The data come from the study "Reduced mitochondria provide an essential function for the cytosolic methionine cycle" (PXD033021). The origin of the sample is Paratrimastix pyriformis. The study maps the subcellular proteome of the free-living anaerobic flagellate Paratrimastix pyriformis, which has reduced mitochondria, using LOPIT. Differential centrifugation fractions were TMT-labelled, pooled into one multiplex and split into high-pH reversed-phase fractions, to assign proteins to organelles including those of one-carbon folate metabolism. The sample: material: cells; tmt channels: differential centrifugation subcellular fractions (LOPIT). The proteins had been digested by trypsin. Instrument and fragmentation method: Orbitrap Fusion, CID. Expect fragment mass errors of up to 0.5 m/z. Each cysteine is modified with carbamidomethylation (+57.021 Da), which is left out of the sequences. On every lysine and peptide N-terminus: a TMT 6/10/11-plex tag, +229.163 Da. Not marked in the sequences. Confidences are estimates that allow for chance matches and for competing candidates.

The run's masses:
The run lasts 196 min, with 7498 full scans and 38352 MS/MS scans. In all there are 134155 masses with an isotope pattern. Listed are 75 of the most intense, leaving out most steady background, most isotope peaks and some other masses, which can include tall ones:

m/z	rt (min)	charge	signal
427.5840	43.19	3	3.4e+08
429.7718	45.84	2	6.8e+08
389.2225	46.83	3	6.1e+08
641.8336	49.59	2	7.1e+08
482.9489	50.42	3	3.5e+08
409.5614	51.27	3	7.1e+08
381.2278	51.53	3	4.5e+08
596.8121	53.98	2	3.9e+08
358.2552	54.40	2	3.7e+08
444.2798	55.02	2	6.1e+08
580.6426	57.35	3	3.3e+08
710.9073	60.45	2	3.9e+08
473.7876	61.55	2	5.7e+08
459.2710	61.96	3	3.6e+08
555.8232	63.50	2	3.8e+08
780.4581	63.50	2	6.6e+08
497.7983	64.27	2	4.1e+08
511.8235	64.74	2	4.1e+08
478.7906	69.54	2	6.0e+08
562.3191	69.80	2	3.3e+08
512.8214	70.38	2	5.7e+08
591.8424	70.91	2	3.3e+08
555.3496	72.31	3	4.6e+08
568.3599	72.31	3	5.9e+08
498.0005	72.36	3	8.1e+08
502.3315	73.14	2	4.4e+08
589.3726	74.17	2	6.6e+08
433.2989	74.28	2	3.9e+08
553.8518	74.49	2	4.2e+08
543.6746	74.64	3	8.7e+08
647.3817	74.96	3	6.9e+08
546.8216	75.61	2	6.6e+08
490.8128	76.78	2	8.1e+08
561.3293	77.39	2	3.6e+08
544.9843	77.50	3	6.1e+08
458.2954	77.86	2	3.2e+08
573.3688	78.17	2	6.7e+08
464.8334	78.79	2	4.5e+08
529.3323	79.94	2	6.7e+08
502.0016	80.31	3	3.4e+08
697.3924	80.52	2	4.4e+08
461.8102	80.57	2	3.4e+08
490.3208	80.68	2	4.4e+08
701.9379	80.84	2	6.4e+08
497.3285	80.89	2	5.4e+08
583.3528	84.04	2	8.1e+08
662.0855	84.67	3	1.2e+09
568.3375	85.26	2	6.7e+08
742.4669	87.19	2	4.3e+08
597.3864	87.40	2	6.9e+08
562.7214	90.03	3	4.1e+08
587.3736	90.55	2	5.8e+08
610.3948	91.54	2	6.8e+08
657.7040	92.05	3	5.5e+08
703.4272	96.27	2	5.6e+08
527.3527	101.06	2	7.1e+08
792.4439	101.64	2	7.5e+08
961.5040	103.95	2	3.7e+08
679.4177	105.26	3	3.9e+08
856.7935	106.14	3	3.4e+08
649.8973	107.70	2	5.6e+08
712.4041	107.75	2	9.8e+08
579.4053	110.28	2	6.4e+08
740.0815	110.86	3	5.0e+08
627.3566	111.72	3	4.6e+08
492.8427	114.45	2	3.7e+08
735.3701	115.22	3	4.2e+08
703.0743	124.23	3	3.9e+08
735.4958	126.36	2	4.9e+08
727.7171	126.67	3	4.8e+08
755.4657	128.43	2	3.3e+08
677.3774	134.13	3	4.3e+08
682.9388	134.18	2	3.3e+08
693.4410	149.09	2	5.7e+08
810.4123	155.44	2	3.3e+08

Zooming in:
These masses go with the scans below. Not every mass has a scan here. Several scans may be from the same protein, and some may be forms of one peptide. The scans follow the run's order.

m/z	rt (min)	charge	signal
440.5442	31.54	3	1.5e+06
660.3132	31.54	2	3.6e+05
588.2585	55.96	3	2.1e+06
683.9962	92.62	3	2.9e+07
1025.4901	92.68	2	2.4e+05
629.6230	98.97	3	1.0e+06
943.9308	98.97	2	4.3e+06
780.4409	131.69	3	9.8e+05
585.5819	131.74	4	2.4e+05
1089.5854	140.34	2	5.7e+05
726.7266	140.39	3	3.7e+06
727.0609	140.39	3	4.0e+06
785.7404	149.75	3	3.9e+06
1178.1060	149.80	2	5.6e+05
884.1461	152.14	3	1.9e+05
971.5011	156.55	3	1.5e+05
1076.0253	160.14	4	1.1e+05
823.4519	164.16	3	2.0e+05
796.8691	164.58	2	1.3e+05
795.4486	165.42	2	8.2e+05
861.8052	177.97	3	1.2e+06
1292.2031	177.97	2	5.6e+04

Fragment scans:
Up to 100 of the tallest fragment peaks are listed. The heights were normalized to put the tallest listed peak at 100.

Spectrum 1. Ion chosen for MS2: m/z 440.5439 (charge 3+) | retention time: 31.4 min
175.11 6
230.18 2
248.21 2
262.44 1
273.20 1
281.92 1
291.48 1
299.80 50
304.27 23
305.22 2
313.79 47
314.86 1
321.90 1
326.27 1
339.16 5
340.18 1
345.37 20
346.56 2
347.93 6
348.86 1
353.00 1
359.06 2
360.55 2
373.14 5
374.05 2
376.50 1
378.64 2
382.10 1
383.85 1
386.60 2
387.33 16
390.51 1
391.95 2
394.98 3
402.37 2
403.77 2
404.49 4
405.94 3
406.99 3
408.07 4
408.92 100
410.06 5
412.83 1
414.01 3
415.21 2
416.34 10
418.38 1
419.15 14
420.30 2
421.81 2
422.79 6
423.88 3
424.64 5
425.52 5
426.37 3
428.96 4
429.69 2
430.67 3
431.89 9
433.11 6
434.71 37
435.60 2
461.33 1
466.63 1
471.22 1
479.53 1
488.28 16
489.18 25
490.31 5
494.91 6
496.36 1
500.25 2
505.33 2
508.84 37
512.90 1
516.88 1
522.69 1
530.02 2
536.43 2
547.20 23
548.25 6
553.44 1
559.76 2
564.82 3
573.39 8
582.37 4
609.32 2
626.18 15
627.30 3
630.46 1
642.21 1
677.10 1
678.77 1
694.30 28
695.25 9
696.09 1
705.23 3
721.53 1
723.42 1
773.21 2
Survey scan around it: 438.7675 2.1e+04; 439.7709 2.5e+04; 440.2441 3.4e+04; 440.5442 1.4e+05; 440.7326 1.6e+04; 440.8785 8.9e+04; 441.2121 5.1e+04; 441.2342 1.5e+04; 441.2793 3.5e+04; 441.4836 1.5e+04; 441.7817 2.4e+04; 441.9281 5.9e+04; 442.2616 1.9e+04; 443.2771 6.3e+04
Fragment matches: b4(2+) 313.79, precursor-18(3+) 434.71, b7(2+) 508.84, y5 694.30, b3 489.18, y4 547.20, y2 304.27, b1 345.37, b5(2+) 387.33, y8(2+) 488.28, b4 626.18, y6(2+) 416.34, y5 13C 695.25, b8(2+) 573.39, y4 13C 548.25, y1 175.11, b3 13C 490.31, b4 13C 627.30
Hits:
1) DSGHFNEER: 99%
Source protein: Cyclin fold protein (PAPYR_2924, A0ABQ8URJ7)

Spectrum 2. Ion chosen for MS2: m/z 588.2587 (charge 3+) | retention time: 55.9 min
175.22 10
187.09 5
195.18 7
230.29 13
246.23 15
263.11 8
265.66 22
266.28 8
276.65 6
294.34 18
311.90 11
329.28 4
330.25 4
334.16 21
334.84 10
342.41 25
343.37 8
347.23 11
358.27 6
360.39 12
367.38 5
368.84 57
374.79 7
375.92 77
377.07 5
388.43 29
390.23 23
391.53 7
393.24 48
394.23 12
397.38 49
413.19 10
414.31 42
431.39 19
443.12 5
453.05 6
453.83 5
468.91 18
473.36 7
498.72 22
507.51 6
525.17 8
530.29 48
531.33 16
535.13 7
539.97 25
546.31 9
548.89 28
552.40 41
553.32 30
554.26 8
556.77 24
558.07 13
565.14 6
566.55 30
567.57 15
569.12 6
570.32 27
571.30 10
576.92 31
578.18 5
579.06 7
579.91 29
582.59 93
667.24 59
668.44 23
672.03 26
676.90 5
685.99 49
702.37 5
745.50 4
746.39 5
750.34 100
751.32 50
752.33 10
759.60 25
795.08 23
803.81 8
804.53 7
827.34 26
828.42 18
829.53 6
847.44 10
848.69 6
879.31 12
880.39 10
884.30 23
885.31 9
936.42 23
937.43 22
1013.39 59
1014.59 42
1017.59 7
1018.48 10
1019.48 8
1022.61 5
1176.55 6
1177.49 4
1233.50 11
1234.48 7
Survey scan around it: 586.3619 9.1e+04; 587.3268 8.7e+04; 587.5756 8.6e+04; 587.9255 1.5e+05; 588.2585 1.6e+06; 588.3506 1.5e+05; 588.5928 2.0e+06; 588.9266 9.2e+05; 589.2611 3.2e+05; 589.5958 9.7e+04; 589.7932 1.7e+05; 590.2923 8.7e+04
Fragment matches: y6 750.34, precursor-18(3+) 582.59, y6(2+) 375.92, b6 1013.39, b3 667.24, y6 13C 751.32, b9(2+) 685.99, y4 530.29, y3 393.24, b4(2+) 414.31, b7-18(2+) 579.91, y9(2+) 548.89, y5-17 570.32, b4 827.34, b10(2+) 759.60, b11(2+) 795.08, y8 936.42, b1 390.23, b5 884.30, y4(2+) 265.66, y7-18(2+) 431.39, y8(2+) 468.91, b4 13C 828.42, y5(2+) 294.34, y4 13C 531.33, y2 246.23, y7 879.31, y3 13C 394.23, b8 1233.50, y5-17 13C 571.30, y1 175.22, b5 13C 885.31, b8 13C 1234.48, b7 1176.55, b9-18(2+) 676.90, b7 13C 1177.49
Hits:
1) CYNCGEYGHFAR: 99%
Source protein: Cyclin fold protein (PAPYR_2924, A0ABQ8URJ7)

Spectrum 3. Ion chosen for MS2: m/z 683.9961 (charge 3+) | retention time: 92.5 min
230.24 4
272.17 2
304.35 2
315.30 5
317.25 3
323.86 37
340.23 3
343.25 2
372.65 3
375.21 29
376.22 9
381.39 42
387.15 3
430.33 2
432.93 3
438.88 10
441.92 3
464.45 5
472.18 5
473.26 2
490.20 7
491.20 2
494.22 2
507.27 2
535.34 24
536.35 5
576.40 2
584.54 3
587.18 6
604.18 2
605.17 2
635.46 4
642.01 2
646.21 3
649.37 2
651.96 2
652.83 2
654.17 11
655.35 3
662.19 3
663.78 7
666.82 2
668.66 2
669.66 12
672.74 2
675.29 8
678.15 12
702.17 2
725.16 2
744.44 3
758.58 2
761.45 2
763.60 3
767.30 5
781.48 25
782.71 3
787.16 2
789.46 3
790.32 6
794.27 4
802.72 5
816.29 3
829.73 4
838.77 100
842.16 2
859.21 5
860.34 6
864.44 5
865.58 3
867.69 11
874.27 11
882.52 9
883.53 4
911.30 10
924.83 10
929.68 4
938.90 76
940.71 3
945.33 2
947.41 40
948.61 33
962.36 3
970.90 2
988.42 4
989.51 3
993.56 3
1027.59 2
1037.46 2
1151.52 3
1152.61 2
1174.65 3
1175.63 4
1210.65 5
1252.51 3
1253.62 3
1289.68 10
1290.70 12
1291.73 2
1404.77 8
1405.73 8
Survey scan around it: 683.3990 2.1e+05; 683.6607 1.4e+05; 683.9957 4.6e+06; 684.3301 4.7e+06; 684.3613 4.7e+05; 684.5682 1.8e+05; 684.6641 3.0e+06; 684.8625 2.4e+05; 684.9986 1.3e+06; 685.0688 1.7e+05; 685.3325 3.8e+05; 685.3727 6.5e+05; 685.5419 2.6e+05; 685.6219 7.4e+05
Fragment matches: b12(2+) 838.77, b14(2+) 938.90, y6(2+) 381.39, y5(2+) 323.86, y3 375.21, b5 781.48, b3 535.34, precursor-18(3+) 678.15, b13(2+) 874.27, y14(2+) 867.69, y7(2+) 438.88, b9 1289.68, y3 13C 376.22, b6 882.52, b10 13C 1405.73, b10 1404.77, y4 490.20, b2 464.45, b3 13C 536.35, y8-17 988.42, b6 13C 883.53, y10(2+) 635.46, y10-17 1252.51, b8 1174.65, y9-17 1151.52, b1 317.25, y10-17 13C 1253.62, y8-17 13C 989.51, y12(2+) 758.58, y4 13C 491.20, y9-17 13C 1152.61
Hits:
1) SFAFVTYEDDRDAER: 99%
Source protein: Cyclin fold protein (PAPYR_2924, A0ABQ8URJ7)

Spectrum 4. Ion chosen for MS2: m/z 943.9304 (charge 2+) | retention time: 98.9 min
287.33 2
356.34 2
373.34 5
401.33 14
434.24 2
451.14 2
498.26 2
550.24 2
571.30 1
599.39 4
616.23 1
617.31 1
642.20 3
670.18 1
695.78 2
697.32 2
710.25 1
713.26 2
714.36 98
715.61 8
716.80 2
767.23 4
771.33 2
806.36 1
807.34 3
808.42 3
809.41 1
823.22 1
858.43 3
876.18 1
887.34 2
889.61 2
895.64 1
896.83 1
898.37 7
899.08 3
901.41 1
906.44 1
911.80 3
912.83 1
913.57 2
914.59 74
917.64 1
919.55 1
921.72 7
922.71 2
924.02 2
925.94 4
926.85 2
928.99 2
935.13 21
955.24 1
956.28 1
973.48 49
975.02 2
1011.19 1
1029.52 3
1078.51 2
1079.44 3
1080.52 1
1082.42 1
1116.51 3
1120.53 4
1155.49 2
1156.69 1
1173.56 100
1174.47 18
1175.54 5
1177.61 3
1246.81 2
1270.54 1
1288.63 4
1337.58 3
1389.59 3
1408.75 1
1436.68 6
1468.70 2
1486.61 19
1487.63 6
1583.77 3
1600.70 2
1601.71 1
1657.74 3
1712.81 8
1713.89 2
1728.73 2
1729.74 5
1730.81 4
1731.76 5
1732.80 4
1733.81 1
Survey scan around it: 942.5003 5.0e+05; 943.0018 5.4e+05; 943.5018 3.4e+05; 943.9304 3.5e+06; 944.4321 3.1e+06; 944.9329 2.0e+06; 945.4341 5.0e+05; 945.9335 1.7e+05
Fragment matches: y10 1173.56, b5 714.36, y7 914.59, b8 973.48, precursor-18(2+) 935.13, y13 1486.61, y10 13C 1174.47, b2 401.33, b14 1712.81, b12 1436.68, y13 13C 1487.63, a2 373.34, b9 1120.53, b4 599.39, y11 1288.63, b13 1583.77, b7 858.43, b11 1337.58, y12 1389.59, y9 1116.51, y8 1029.52, b10 1177.61, b5-17 697.32, b6 771.33, y10-18 1155.49, y14 1600.70, y13-18 1468.70, b1 287.33, b14 13C 1713.89, y10-18 13C 1156.69, y14 13C 1601.71
Hits:
1) GNPTDGSDFGCVFER: 99%
Source protein: Nitroreductase family protein (PAPYR_36, A0ABQ8UZ55)

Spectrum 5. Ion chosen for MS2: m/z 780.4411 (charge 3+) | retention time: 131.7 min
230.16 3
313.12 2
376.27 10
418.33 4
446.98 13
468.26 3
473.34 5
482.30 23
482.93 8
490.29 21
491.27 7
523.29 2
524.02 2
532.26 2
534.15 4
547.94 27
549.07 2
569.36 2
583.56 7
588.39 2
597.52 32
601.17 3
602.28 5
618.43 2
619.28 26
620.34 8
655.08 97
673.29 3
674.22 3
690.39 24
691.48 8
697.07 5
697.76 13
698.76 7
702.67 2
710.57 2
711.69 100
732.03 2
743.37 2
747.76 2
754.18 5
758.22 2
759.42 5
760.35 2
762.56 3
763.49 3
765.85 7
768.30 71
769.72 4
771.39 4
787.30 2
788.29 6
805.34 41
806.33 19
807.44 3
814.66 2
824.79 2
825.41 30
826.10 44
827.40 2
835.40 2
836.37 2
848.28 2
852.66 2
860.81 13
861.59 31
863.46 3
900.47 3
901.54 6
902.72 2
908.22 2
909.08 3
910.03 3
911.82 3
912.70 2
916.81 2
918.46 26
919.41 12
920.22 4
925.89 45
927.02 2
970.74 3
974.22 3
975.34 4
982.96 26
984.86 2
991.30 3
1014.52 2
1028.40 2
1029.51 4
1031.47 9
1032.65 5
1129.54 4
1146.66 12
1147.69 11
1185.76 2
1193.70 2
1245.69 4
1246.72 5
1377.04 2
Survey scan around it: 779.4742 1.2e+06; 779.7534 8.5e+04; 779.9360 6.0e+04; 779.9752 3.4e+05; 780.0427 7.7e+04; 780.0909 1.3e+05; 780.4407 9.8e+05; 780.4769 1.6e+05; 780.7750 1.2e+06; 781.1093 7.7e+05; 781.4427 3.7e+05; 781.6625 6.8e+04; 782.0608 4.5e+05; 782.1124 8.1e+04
Fragment matches: b11(2+) 711.69, b10(2+) 655.08, b12(2+) 768.30, b15(2+) 925.89, y5 805.34, b9(2+) 597.52, b13(2+) 825.41, b8(2+) 547.94, b16(2+) 982.96, y6 918.46, y3 619.28, y4 690.39, b7(2+) 482.30, y2 490.29, y5 13C 806.33, b14(2+) 860.81, b6(2+) 446.98, y6 13C 919.41, y8 1146.66, y8 13C 1147.69, y1 376.27, y7 1031.47, y4 13C 691.48, y3 13C 620.34, y2 13C 491.27, y3-17 602.28, y7 13C 1032.65, y9 1245.69, y4-17 673.29, y6-18 900.47, b5 835.40, b3 569.36, y7-17 1014.52, b9 1193.70
Hits:
1) LLLEHGAMVDILDAENK: 99%
Source protein: Serine/threonine-protein phosphatase 6 regulatory ankyrin repeat subunit B (PAPYR_4756, A0ABQ8UNZ6)

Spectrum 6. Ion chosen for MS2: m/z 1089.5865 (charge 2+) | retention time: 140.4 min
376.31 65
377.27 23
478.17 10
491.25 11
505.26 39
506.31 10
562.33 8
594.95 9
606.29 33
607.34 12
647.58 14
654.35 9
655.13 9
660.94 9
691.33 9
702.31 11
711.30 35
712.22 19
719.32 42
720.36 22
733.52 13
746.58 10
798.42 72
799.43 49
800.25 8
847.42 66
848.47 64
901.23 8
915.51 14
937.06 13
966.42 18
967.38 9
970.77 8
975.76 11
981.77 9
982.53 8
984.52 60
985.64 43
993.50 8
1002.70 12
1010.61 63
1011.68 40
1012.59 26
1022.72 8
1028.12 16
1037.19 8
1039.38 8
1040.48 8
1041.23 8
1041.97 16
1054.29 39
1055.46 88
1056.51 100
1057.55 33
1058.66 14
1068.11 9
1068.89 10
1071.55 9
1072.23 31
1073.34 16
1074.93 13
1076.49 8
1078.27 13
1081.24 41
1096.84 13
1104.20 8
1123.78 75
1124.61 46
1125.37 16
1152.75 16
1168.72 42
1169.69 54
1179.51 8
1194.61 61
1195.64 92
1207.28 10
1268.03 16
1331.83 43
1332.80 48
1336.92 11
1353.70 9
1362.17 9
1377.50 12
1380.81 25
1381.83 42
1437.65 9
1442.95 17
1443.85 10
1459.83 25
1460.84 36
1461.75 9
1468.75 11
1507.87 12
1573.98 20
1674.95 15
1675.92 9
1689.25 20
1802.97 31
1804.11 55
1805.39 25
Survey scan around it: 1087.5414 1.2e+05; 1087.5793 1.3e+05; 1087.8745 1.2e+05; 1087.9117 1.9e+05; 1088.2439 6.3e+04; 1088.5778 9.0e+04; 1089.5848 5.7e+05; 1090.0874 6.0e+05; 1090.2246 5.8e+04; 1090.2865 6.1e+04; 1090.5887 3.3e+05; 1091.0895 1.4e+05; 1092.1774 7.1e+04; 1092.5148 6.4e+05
Fragment matches: y7 1055.46, b7 1123.78, y5 798.42, b5 847.42, y1 376.31, b6 1010.61, b8 1194.61, y6 984.52, b7 13C 1124.61, y9 1331.83, y6 13C 985.64, b4 719.32, y8 1168.72, b6 13C 1011.68, b2 505.26, y4 711.30, b3 606.29, b13 1802.97, y10 1459.83, b9 1380.81, b4 13C 720.36, y4 13C 712.22, y6-18 966.42, b11-17 1507.87, b3 13C 607.34, b4-17 702.31, y2 491.25, b2 13C 506.31, y6-18 13C 967.38, y3 654.35, a4 691.33, b6-17 993.50
Hits:
1) FQTLQYIAWSGYDK: 99%
Source protein: Uncharacterized protein (PAPYR_5575, A0ABQ8UHA3)

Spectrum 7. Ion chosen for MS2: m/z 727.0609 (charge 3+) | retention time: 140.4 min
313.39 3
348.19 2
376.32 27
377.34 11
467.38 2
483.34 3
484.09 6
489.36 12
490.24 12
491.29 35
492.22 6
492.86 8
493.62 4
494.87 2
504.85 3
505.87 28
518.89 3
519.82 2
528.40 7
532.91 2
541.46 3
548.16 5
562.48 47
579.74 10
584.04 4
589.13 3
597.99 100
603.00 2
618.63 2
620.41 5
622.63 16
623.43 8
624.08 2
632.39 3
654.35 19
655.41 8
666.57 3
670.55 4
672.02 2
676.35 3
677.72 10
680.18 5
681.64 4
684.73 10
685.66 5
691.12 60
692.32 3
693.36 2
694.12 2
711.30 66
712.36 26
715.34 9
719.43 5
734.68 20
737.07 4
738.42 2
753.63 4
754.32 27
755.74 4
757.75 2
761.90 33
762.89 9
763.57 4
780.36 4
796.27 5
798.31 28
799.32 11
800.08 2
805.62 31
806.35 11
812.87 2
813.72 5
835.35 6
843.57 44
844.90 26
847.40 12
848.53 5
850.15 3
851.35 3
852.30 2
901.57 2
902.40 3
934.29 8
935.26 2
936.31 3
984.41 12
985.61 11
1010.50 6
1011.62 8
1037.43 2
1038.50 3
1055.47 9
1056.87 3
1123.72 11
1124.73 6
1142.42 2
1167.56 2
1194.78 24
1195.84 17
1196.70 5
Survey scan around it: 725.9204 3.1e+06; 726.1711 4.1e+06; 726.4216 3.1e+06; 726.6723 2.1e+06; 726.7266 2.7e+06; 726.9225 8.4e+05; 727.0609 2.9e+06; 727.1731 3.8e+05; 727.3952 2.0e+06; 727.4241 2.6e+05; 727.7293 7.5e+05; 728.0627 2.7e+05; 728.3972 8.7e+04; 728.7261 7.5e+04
Fragment matches: b8(2+) 597.99, y4 711.30, b9(2+) 691.12, b7(2+) 562.48, y2 491.29, b6(2+) 505.87, y5 798.31, y1 376.32, y4 13C 712.36, b12(2+) 844.90, b10(2+) 734.68, y3 654.35, y6 984.41, b5 847.40, y5 13C 799.32, b7 1123.72, y7 1055.47, y6(2+) 492.86, y3 13C 655.41, y2 13C 492.22, b6 1010.50, b7 13C 1124.73, b4 719.43, b5 13C 848.53, y5-18 780.36, y13(2+) 901.57
Hits:
1) FQTLQYIAWSGYDK at M+1: 99%
Source protein: Uncharacterized protein (PAPYR_5575, A0ABQ8UHA3)

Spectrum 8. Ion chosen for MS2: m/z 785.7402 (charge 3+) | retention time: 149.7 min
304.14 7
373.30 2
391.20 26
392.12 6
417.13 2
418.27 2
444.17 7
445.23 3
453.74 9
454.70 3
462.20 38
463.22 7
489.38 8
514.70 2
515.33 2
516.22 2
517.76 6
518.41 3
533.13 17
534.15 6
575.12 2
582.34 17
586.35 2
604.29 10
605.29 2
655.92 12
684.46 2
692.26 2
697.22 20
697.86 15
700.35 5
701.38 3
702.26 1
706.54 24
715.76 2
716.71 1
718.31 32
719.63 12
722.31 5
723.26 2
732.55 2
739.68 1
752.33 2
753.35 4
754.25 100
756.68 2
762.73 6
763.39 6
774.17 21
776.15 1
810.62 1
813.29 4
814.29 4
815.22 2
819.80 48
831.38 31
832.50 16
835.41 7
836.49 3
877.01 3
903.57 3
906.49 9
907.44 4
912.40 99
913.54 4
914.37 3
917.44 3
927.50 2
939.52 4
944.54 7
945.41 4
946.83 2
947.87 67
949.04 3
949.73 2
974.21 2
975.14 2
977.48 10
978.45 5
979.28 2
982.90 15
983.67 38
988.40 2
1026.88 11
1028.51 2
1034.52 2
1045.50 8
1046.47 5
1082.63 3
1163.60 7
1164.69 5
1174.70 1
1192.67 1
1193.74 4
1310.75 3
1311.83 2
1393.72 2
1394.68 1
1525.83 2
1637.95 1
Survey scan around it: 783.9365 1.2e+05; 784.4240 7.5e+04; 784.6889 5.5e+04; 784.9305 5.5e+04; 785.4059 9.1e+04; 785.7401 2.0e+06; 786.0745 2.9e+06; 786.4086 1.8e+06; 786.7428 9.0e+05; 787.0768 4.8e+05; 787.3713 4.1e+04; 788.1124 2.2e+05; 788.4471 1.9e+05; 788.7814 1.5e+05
Fragment matches: b15(2+) 912.40, b16(2+) 947.87, b13(2+) 819.80, y4 462.20, y7 718.31, y8 831.38, y3 391.20, b11(2+) 706.54, b11-18(2+) 697.22, y5 533.13, b9(2+) 582.34, y8 13C 832.50, b17(2+) 982.90, b10(2+) 655.92, b18(2+) 1026.88, b7 977.48, y6 604.29, b6 906.49, b6(2+) 453.74, b7(2+) 489.38, y10 1045.50, b5 835.41, y9 944.54, b9 1163.60, y4-18 444.17, y2 304.14, y4 13C 463.22, y3 13C 392.12, y5 13C 534.15, y7-18 700.35, y10 13C 1046.47, b9 13C 1164.69, b7 13C 978.45, b4 722.31, b6 13C 907.44, y8-18 813.29, y9 13C 945.41, b5 13C 836.49, b10 1310.75, a2 418.27, y6 13C 605.29, b3 575.12, b8 1034.52, b10 13C 1311.83, b4 13C 723.26
Hits:
1) DTEFLAAGEFTLINAAASER: 99%
Source protein: Uncharacterized protein (PAPYR_5575, A0ABQ8UHA3)

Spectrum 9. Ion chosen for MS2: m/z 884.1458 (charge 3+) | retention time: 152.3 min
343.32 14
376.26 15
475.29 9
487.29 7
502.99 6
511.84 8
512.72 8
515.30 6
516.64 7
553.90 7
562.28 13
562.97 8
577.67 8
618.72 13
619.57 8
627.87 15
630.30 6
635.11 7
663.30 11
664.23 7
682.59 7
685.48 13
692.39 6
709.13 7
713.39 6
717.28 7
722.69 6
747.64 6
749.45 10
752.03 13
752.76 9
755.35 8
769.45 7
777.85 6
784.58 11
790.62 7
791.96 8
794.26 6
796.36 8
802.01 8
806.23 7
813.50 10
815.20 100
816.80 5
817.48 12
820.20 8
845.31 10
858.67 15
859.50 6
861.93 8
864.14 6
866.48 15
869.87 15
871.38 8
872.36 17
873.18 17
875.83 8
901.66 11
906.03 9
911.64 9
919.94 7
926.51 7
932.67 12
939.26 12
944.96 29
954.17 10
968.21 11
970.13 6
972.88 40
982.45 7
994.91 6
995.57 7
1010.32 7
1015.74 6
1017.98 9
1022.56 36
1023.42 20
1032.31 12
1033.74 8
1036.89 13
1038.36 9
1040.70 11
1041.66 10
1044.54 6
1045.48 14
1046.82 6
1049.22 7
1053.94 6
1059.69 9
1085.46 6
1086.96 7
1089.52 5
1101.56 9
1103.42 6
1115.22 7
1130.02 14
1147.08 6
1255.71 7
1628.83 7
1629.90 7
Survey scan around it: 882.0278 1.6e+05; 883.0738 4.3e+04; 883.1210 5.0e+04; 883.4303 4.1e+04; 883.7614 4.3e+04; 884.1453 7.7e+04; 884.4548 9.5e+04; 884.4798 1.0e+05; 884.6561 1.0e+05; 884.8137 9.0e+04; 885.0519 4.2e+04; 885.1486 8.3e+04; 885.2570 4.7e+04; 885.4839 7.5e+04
Fragment matches: b12(2+) 815.20, y6 1022.56, b14(2+) 944.96, y6 13C 1023.42, b9(2+) 627.87, y1 376.26, b16(2+) 1045.48, y2 562.28, y3 663.30, b7 1040.70, b11(2+) 749.45, y10(2+) 755.35, b12 13C 1629.90, b12 1628.83, b2 487.29, b10(2+) 692.39
Hits:
1) EQPITEITLENMPYVTWK: 90%
Source protein: Calcineurin-like phosphoesterase domain-containing protein (PAPYR_2268, A0ABQ8USB1)

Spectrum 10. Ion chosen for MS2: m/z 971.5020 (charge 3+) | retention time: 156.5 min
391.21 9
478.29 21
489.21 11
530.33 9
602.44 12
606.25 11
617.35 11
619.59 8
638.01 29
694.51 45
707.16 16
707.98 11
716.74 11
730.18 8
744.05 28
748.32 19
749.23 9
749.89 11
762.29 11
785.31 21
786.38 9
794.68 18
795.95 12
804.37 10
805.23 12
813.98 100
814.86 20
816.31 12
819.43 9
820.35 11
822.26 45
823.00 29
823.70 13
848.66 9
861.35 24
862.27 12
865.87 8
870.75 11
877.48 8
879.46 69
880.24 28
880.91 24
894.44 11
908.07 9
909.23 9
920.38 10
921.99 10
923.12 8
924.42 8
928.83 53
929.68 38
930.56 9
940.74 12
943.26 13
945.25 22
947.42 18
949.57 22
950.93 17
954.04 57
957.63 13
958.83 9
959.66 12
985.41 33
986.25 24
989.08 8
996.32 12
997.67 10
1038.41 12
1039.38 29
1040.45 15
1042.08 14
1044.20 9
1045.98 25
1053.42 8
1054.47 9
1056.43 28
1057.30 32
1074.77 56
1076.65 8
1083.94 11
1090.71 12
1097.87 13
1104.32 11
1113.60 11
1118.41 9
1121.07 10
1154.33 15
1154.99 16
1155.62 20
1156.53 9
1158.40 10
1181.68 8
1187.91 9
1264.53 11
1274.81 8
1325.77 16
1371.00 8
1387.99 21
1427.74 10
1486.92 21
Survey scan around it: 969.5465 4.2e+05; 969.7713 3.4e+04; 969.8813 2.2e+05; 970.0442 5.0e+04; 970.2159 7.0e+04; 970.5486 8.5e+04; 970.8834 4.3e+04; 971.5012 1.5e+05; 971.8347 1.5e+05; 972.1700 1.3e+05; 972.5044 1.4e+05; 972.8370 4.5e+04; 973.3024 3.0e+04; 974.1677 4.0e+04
Fragment matches: b15-18(2+) 813.98, b16(2+) 879.46, b17(2+) 928.83, b12(2+) 694.51, y7 822.26, y8 985.41, b15(2+) 823.00, y9 1056.43, b13(2+) 744.05, b19(2+) 1045.98, y8 13C 986.25, b7 861.35, b13 1486.92, y4 478.29, y10 1155.62, b14(2+) 794.68, y6 707.16, y12 1325.77, b21(2+) 1154.33, y9-18 1038.41, b7 13C 862.27, y5 606.25, b6 762.29, y7-18 804.37, y10 13C 1156.53, y3 391.21
Hits:
1) GGPSSFVLNDAIVTGLVAYDTQSDTR: 99%
Source protein: Uncharacterized protein (PAPYR_5575, A0ABQ8UHA3)

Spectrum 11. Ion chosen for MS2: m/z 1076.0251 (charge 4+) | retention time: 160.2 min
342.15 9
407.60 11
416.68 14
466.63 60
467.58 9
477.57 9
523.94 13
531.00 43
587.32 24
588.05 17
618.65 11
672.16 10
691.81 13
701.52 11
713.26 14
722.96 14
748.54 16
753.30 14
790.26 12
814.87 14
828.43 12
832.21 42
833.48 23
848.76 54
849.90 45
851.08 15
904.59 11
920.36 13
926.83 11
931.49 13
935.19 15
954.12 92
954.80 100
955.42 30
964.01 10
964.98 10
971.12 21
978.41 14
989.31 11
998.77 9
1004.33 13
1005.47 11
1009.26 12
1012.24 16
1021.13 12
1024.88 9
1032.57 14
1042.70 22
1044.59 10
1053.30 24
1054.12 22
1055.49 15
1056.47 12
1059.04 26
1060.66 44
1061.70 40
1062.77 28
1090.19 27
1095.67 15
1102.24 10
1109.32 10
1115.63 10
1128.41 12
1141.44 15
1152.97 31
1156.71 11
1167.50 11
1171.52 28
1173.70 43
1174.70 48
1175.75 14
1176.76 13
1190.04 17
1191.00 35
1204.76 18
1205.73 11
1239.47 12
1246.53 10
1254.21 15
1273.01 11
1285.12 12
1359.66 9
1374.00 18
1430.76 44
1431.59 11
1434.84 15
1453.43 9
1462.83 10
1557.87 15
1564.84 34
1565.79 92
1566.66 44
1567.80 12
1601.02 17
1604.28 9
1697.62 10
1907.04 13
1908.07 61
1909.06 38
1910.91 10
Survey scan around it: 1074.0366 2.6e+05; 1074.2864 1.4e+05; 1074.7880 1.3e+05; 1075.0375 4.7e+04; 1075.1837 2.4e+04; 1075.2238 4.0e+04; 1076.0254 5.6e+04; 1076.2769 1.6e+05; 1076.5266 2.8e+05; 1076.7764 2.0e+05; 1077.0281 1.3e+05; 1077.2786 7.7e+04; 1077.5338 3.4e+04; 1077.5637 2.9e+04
Fragment matches: y16(2+) 954.12, y35(2+) 1908.07, y14(2+) 848.76, b8 1060.66, b8(2+) 531.00, b9 1173.70, y29(2+) 1564.84, b8-18 1042.70, y8 978.41, b17-17 or y16 1907.04, b7 931.49
Hits:
1) AVSMTLVELPTANPAQAVTASIPLPNEAM(ox)CPDDQSTCR: 90%
Source protein: Uncharacterized protein (PAPYR_5575, A0ABQ8UHA3)

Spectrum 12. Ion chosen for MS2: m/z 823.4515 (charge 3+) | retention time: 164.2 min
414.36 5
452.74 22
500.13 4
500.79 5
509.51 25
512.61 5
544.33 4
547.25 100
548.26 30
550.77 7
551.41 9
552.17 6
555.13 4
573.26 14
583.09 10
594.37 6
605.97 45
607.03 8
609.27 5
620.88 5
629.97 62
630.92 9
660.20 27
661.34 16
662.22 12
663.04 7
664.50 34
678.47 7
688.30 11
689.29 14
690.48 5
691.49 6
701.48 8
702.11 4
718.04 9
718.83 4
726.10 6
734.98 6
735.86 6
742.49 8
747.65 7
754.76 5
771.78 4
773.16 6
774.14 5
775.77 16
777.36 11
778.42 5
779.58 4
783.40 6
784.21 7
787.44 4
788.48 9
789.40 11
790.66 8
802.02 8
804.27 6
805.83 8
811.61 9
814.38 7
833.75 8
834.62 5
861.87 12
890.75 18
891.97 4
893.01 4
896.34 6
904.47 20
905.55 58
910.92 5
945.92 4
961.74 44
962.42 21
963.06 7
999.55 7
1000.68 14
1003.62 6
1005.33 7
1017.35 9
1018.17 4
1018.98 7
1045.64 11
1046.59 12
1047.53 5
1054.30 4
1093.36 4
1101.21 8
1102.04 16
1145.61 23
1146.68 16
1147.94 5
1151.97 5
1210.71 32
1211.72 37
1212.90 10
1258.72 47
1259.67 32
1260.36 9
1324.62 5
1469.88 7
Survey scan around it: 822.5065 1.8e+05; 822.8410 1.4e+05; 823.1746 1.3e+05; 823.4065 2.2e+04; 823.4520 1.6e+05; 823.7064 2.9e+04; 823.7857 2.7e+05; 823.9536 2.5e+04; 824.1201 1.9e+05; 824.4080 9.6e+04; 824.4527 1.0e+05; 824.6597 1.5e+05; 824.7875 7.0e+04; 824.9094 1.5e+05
Fragment matches: y4 547.25, b9(2+) 629.97, b9 1258.72, y10(2+) 605.97, b15(2+) 961.74, b9 13C 1259.67, y10 1210.71, y4 13C 548.26, b8 1145.61, b6 904.47, b8 13C 1146.68, b8(2+) 573.26, y6 789.40, b11 1469.88, b10(2+) 678.47, b2 414.36
Hits:
1) LAACQMLQLPNPLEIPQFR: 99%
Source protein: Serine/threonine-protein phosphatase 6 regulatory ankyrin repeat subunit B (PAPYR_4756, A0ABQ8UNZ6)

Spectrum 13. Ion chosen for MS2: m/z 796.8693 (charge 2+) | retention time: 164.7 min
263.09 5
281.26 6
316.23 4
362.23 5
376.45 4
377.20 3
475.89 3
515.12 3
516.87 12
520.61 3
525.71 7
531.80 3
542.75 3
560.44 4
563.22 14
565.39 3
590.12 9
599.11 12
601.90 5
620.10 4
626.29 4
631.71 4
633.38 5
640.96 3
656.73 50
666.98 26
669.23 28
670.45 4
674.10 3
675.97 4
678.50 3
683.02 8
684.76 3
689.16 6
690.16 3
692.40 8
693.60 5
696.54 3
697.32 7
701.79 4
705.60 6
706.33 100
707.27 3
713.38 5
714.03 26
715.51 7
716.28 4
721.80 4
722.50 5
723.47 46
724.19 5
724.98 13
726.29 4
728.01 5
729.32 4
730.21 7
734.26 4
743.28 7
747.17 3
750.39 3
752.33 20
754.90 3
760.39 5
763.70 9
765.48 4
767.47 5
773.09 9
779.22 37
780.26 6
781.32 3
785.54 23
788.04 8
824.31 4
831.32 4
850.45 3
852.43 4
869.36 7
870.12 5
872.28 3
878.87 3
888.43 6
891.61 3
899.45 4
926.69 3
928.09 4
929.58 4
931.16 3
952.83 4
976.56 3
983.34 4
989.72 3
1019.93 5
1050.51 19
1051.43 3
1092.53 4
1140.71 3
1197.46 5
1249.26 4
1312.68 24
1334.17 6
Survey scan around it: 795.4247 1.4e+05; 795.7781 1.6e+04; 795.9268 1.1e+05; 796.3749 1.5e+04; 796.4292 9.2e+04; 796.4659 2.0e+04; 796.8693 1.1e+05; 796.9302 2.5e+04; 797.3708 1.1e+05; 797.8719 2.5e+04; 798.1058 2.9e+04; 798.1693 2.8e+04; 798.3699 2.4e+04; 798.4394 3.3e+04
Fragment matches: b3 723.47, b8 1312.68, b6 1050.51, b2 563.22, y6 773.09, y2 281.26, b7 1197.46, y7-18 852.43, b1 377.20, b6 13C 1051.43
Hits:
1) FWCPTEFDVY: 90%
Source protein: Serine/threonine-protein phosphatase 6 regulatory ankyrin repeat subunit B (PAPYR_4756, A0ABQ8UNZ6)

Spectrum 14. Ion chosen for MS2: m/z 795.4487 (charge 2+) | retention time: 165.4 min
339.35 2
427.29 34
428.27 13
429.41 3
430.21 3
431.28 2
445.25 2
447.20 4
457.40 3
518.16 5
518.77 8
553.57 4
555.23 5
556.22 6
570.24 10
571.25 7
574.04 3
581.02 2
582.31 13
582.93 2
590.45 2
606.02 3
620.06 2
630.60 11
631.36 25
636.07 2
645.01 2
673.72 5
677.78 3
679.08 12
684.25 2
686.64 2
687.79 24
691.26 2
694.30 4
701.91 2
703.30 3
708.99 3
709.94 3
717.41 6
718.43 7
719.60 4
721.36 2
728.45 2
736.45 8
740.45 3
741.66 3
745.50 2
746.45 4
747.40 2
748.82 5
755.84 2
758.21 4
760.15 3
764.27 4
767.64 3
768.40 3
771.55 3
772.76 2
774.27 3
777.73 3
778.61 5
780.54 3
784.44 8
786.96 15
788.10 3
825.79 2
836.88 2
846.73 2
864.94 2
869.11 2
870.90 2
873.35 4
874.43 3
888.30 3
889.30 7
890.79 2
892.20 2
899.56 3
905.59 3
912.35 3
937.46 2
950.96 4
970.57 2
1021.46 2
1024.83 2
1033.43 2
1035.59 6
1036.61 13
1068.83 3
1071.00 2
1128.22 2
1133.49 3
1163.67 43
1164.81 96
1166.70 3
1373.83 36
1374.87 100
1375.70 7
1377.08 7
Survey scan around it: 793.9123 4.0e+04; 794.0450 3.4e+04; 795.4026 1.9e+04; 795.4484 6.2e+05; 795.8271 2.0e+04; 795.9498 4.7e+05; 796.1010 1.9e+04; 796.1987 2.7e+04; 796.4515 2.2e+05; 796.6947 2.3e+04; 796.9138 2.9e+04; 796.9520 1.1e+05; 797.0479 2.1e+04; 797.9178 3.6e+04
Fragment matches: b8 1163.67, b10 1373.83, y4 427.29, y4 13C 428.27, b3 570.24, b4 717.41, b7 1035.59, y5 555.23, a5 746.45, b2 457.40
Hits:
1) NLLFGNFQPLPT: 99%
Source protein: Uncharacterized protein (PAPYR_5575, A0ABQ8UHA3)

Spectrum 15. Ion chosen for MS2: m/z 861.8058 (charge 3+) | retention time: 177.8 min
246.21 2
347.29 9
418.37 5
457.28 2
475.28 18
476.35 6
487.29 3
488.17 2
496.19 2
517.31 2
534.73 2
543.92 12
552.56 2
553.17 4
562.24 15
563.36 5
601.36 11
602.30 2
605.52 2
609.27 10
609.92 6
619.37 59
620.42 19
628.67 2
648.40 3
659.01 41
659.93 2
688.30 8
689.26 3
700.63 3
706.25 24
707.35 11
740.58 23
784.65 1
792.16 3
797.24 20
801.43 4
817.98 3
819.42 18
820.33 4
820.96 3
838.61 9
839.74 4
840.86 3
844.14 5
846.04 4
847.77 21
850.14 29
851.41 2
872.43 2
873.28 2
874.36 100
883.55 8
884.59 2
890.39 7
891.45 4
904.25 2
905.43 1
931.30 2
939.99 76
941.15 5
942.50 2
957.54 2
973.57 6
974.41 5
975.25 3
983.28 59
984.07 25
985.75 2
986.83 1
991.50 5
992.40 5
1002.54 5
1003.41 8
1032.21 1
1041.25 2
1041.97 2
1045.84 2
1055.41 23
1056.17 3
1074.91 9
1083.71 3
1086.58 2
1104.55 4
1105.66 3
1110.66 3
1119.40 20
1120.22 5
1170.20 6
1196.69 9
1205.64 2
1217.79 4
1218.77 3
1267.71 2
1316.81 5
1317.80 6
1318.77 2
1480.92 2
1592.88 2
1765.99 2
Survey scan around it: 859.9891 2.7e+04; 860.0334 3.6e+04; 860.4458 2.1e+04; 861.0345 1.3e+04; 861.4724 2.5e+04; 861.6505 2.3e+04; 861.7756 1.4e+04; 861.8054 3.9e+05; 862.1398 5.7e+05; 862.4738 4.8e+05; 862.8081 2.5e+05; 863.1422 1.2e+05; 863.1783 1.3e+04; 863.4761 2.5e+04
Fragment matches: b15-18(2+) 874.36, b16(2+) 939.99, b17(2+) 983.28, y7 619.37, b11(2+) 659.01, y8 706.25, b19(2+) 1055.41, y15(2+) or b12(2+) 740.58, b14(2+) 847.77, b21(2+) 1119.40, y16(2+) or b13(2+) 797.24, y7 13C 620.42, y5 475.28, y9 819.42, y6 562.24, y8 13C 707.35, y7-18 601.36, b10(2+) 609.27, b14-18(2+) 838.61, y3 347.29, b20-18(2+) 1074.91, y8-18 688.30, y10 890.39, y5 13C 476.35, b18-18(2+) 1002.54, y6 13C 563.36, b11 1316.81, y4 418.37, y10 13C 891.45, y9 13C 820.33, y9-18 801.43, b10 1217.79, b10 13C 1218.77, b4 648.40, b20(2+) 1083.71, y13 1267.71, y2 246.21, y5-18 457.28, y10-18 872.43, y7-18 13C 602.30
Hits:
1) EAFAAGQSLLVYLTALSGSGATAR: 98%
Source protein: Uncharacterized protein (PAPYR_5575, A0ABQ8UHA3)

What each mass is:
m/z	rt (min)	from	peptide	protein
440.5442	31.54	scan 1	DSGHFNEER	Cyclin fold protein (A0ABQ8URJ7)
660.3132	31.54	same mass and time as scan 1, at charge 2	DSGHFNEER	Cyclin fold protein (A0ABQ8URJ7)
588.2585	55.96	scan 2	CYNCGEYGHFAR	Cyclin fold protein (A0ABQ8URJ7)
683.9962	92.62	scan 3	SFAFVTYEDDRDAER	Cyclin fold protein (A0ABQ8URJ7)
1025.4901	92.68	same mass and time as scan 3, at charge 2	SFAFVTYEDDRDAER	Cyclin fold protein (A0ABQ8URJ7)
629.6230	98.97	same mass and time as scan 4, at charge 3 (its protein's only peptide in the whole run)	GNPTDGSDFGCVFER	Nitroreductase family protein (A0ABQ8UZ55) (rests on one peptide)
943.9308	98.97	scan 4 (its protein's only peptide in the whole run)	GNPTDGSDFGCVFER	Nitroreductase family protein (A0ABQ8UZ55) (rests on one peptide)
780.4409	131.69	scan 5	LLLEHGAMVDILDAENK	Serine/threonine-protein phosphatase 6 regulatory ankyrin repeat subunit B (A0ABQ8UNZ6)
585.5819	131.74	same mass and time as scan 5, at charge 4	LLLEHGAMVDILDAENK	Serine/threonine-protein phosphatase 6 regulatory ankyrin repeat subunit B (A0ABQ8UNZ6)
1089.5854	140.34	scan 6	FQTLQYIAWSGYDK	Uncharacterized protein (A0ABQ8UHA3)
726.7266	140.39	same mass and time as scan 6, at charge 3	FQTLQYIAWSGYDK	Uncharacterized protein (A0ABQ8UHA3)
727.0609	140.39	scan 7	FQTLQYIAWSGYDK at M+1	Uncharacterized protein (A0ABQ8UHA3)
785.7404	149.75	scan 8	DTEFLAAGEFTLINAAASER	Uncharacterized protein (A0ABQ8UHA3)
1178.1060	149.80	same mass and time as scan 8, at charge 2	DTEFLAAGEFTLINAAASER	Uncharacterized protein (A0ABQ8UHA3)
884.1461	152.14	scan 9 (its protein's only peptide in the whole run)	EQPITEITLENMPYVTWK	Calcineurin-like phosphoesterase domain-containing protein (A0ABQ8USB1) (rests on one peptide)
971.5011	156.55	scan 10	GGPSSFVLNDAIVTGLVAYDTQSDTR	Uncharacterized protein (A0ABQ8UHA3)
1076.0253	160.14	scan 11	AVSMTLVELPTANPAQAVTASIPLPNEAM(ox)CPDDQSTCR	Uncharacterized protein (A0ABQ8UHA3)
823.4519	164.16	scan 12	LAACQMLQLPNPLEIPQFR	Serine/threonine-protein phosphatase 6 regulatory ankyrin repeat subunit B (A0ABQ8UNZ6)
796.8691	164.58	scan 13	FWCPTEFDVY	Serine/threonine-protein phosphatase 6 regulatory ankyrin repeat subunit B (A0ABQ8UNZ6)
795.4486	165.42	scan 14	NLLFGNFQPLPT	Uncharacterized protein (A0ABQ8UHA3)
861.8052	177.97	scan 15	EAFAAGQSLLVYLTALSGSGATAR	Uncharacterized protein (A0ABQ8UHA3)
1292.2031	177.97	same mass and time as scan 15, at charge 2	EAFAAGQSLLVYLTALSGSGATAR	Uncharacterized protein (A0ABQ8UHA3)

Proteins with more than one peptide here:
- Scans 1, 2 and 3: 3 peptides of Cyclin fold protein (PAPYR_2924, A0ABQ8URJ7). These scans cover residues 416-430, 452-460 and 465-476 of its 621 residues.
- Scans 5, 12 and 13: 3 peptides of Serine/threonine-protein phosphatase 6 regulatory ankyrin repeat subunit B (PAPYR_4756, A0ABQ8UNZ6). These scans cover residues 55-71, 437-455 and 519-528 of its 810 residues.
- Scans 6, 7, 8, 10, 11, 14 and 15: 6 peptides of Uncharacterized protein (PAPYR_5575, A0ABQ8UHA3). These scans cover residues 23-42, 81-106, 300-313, 375-386, 527-564 and 675-698 of its 936 residues.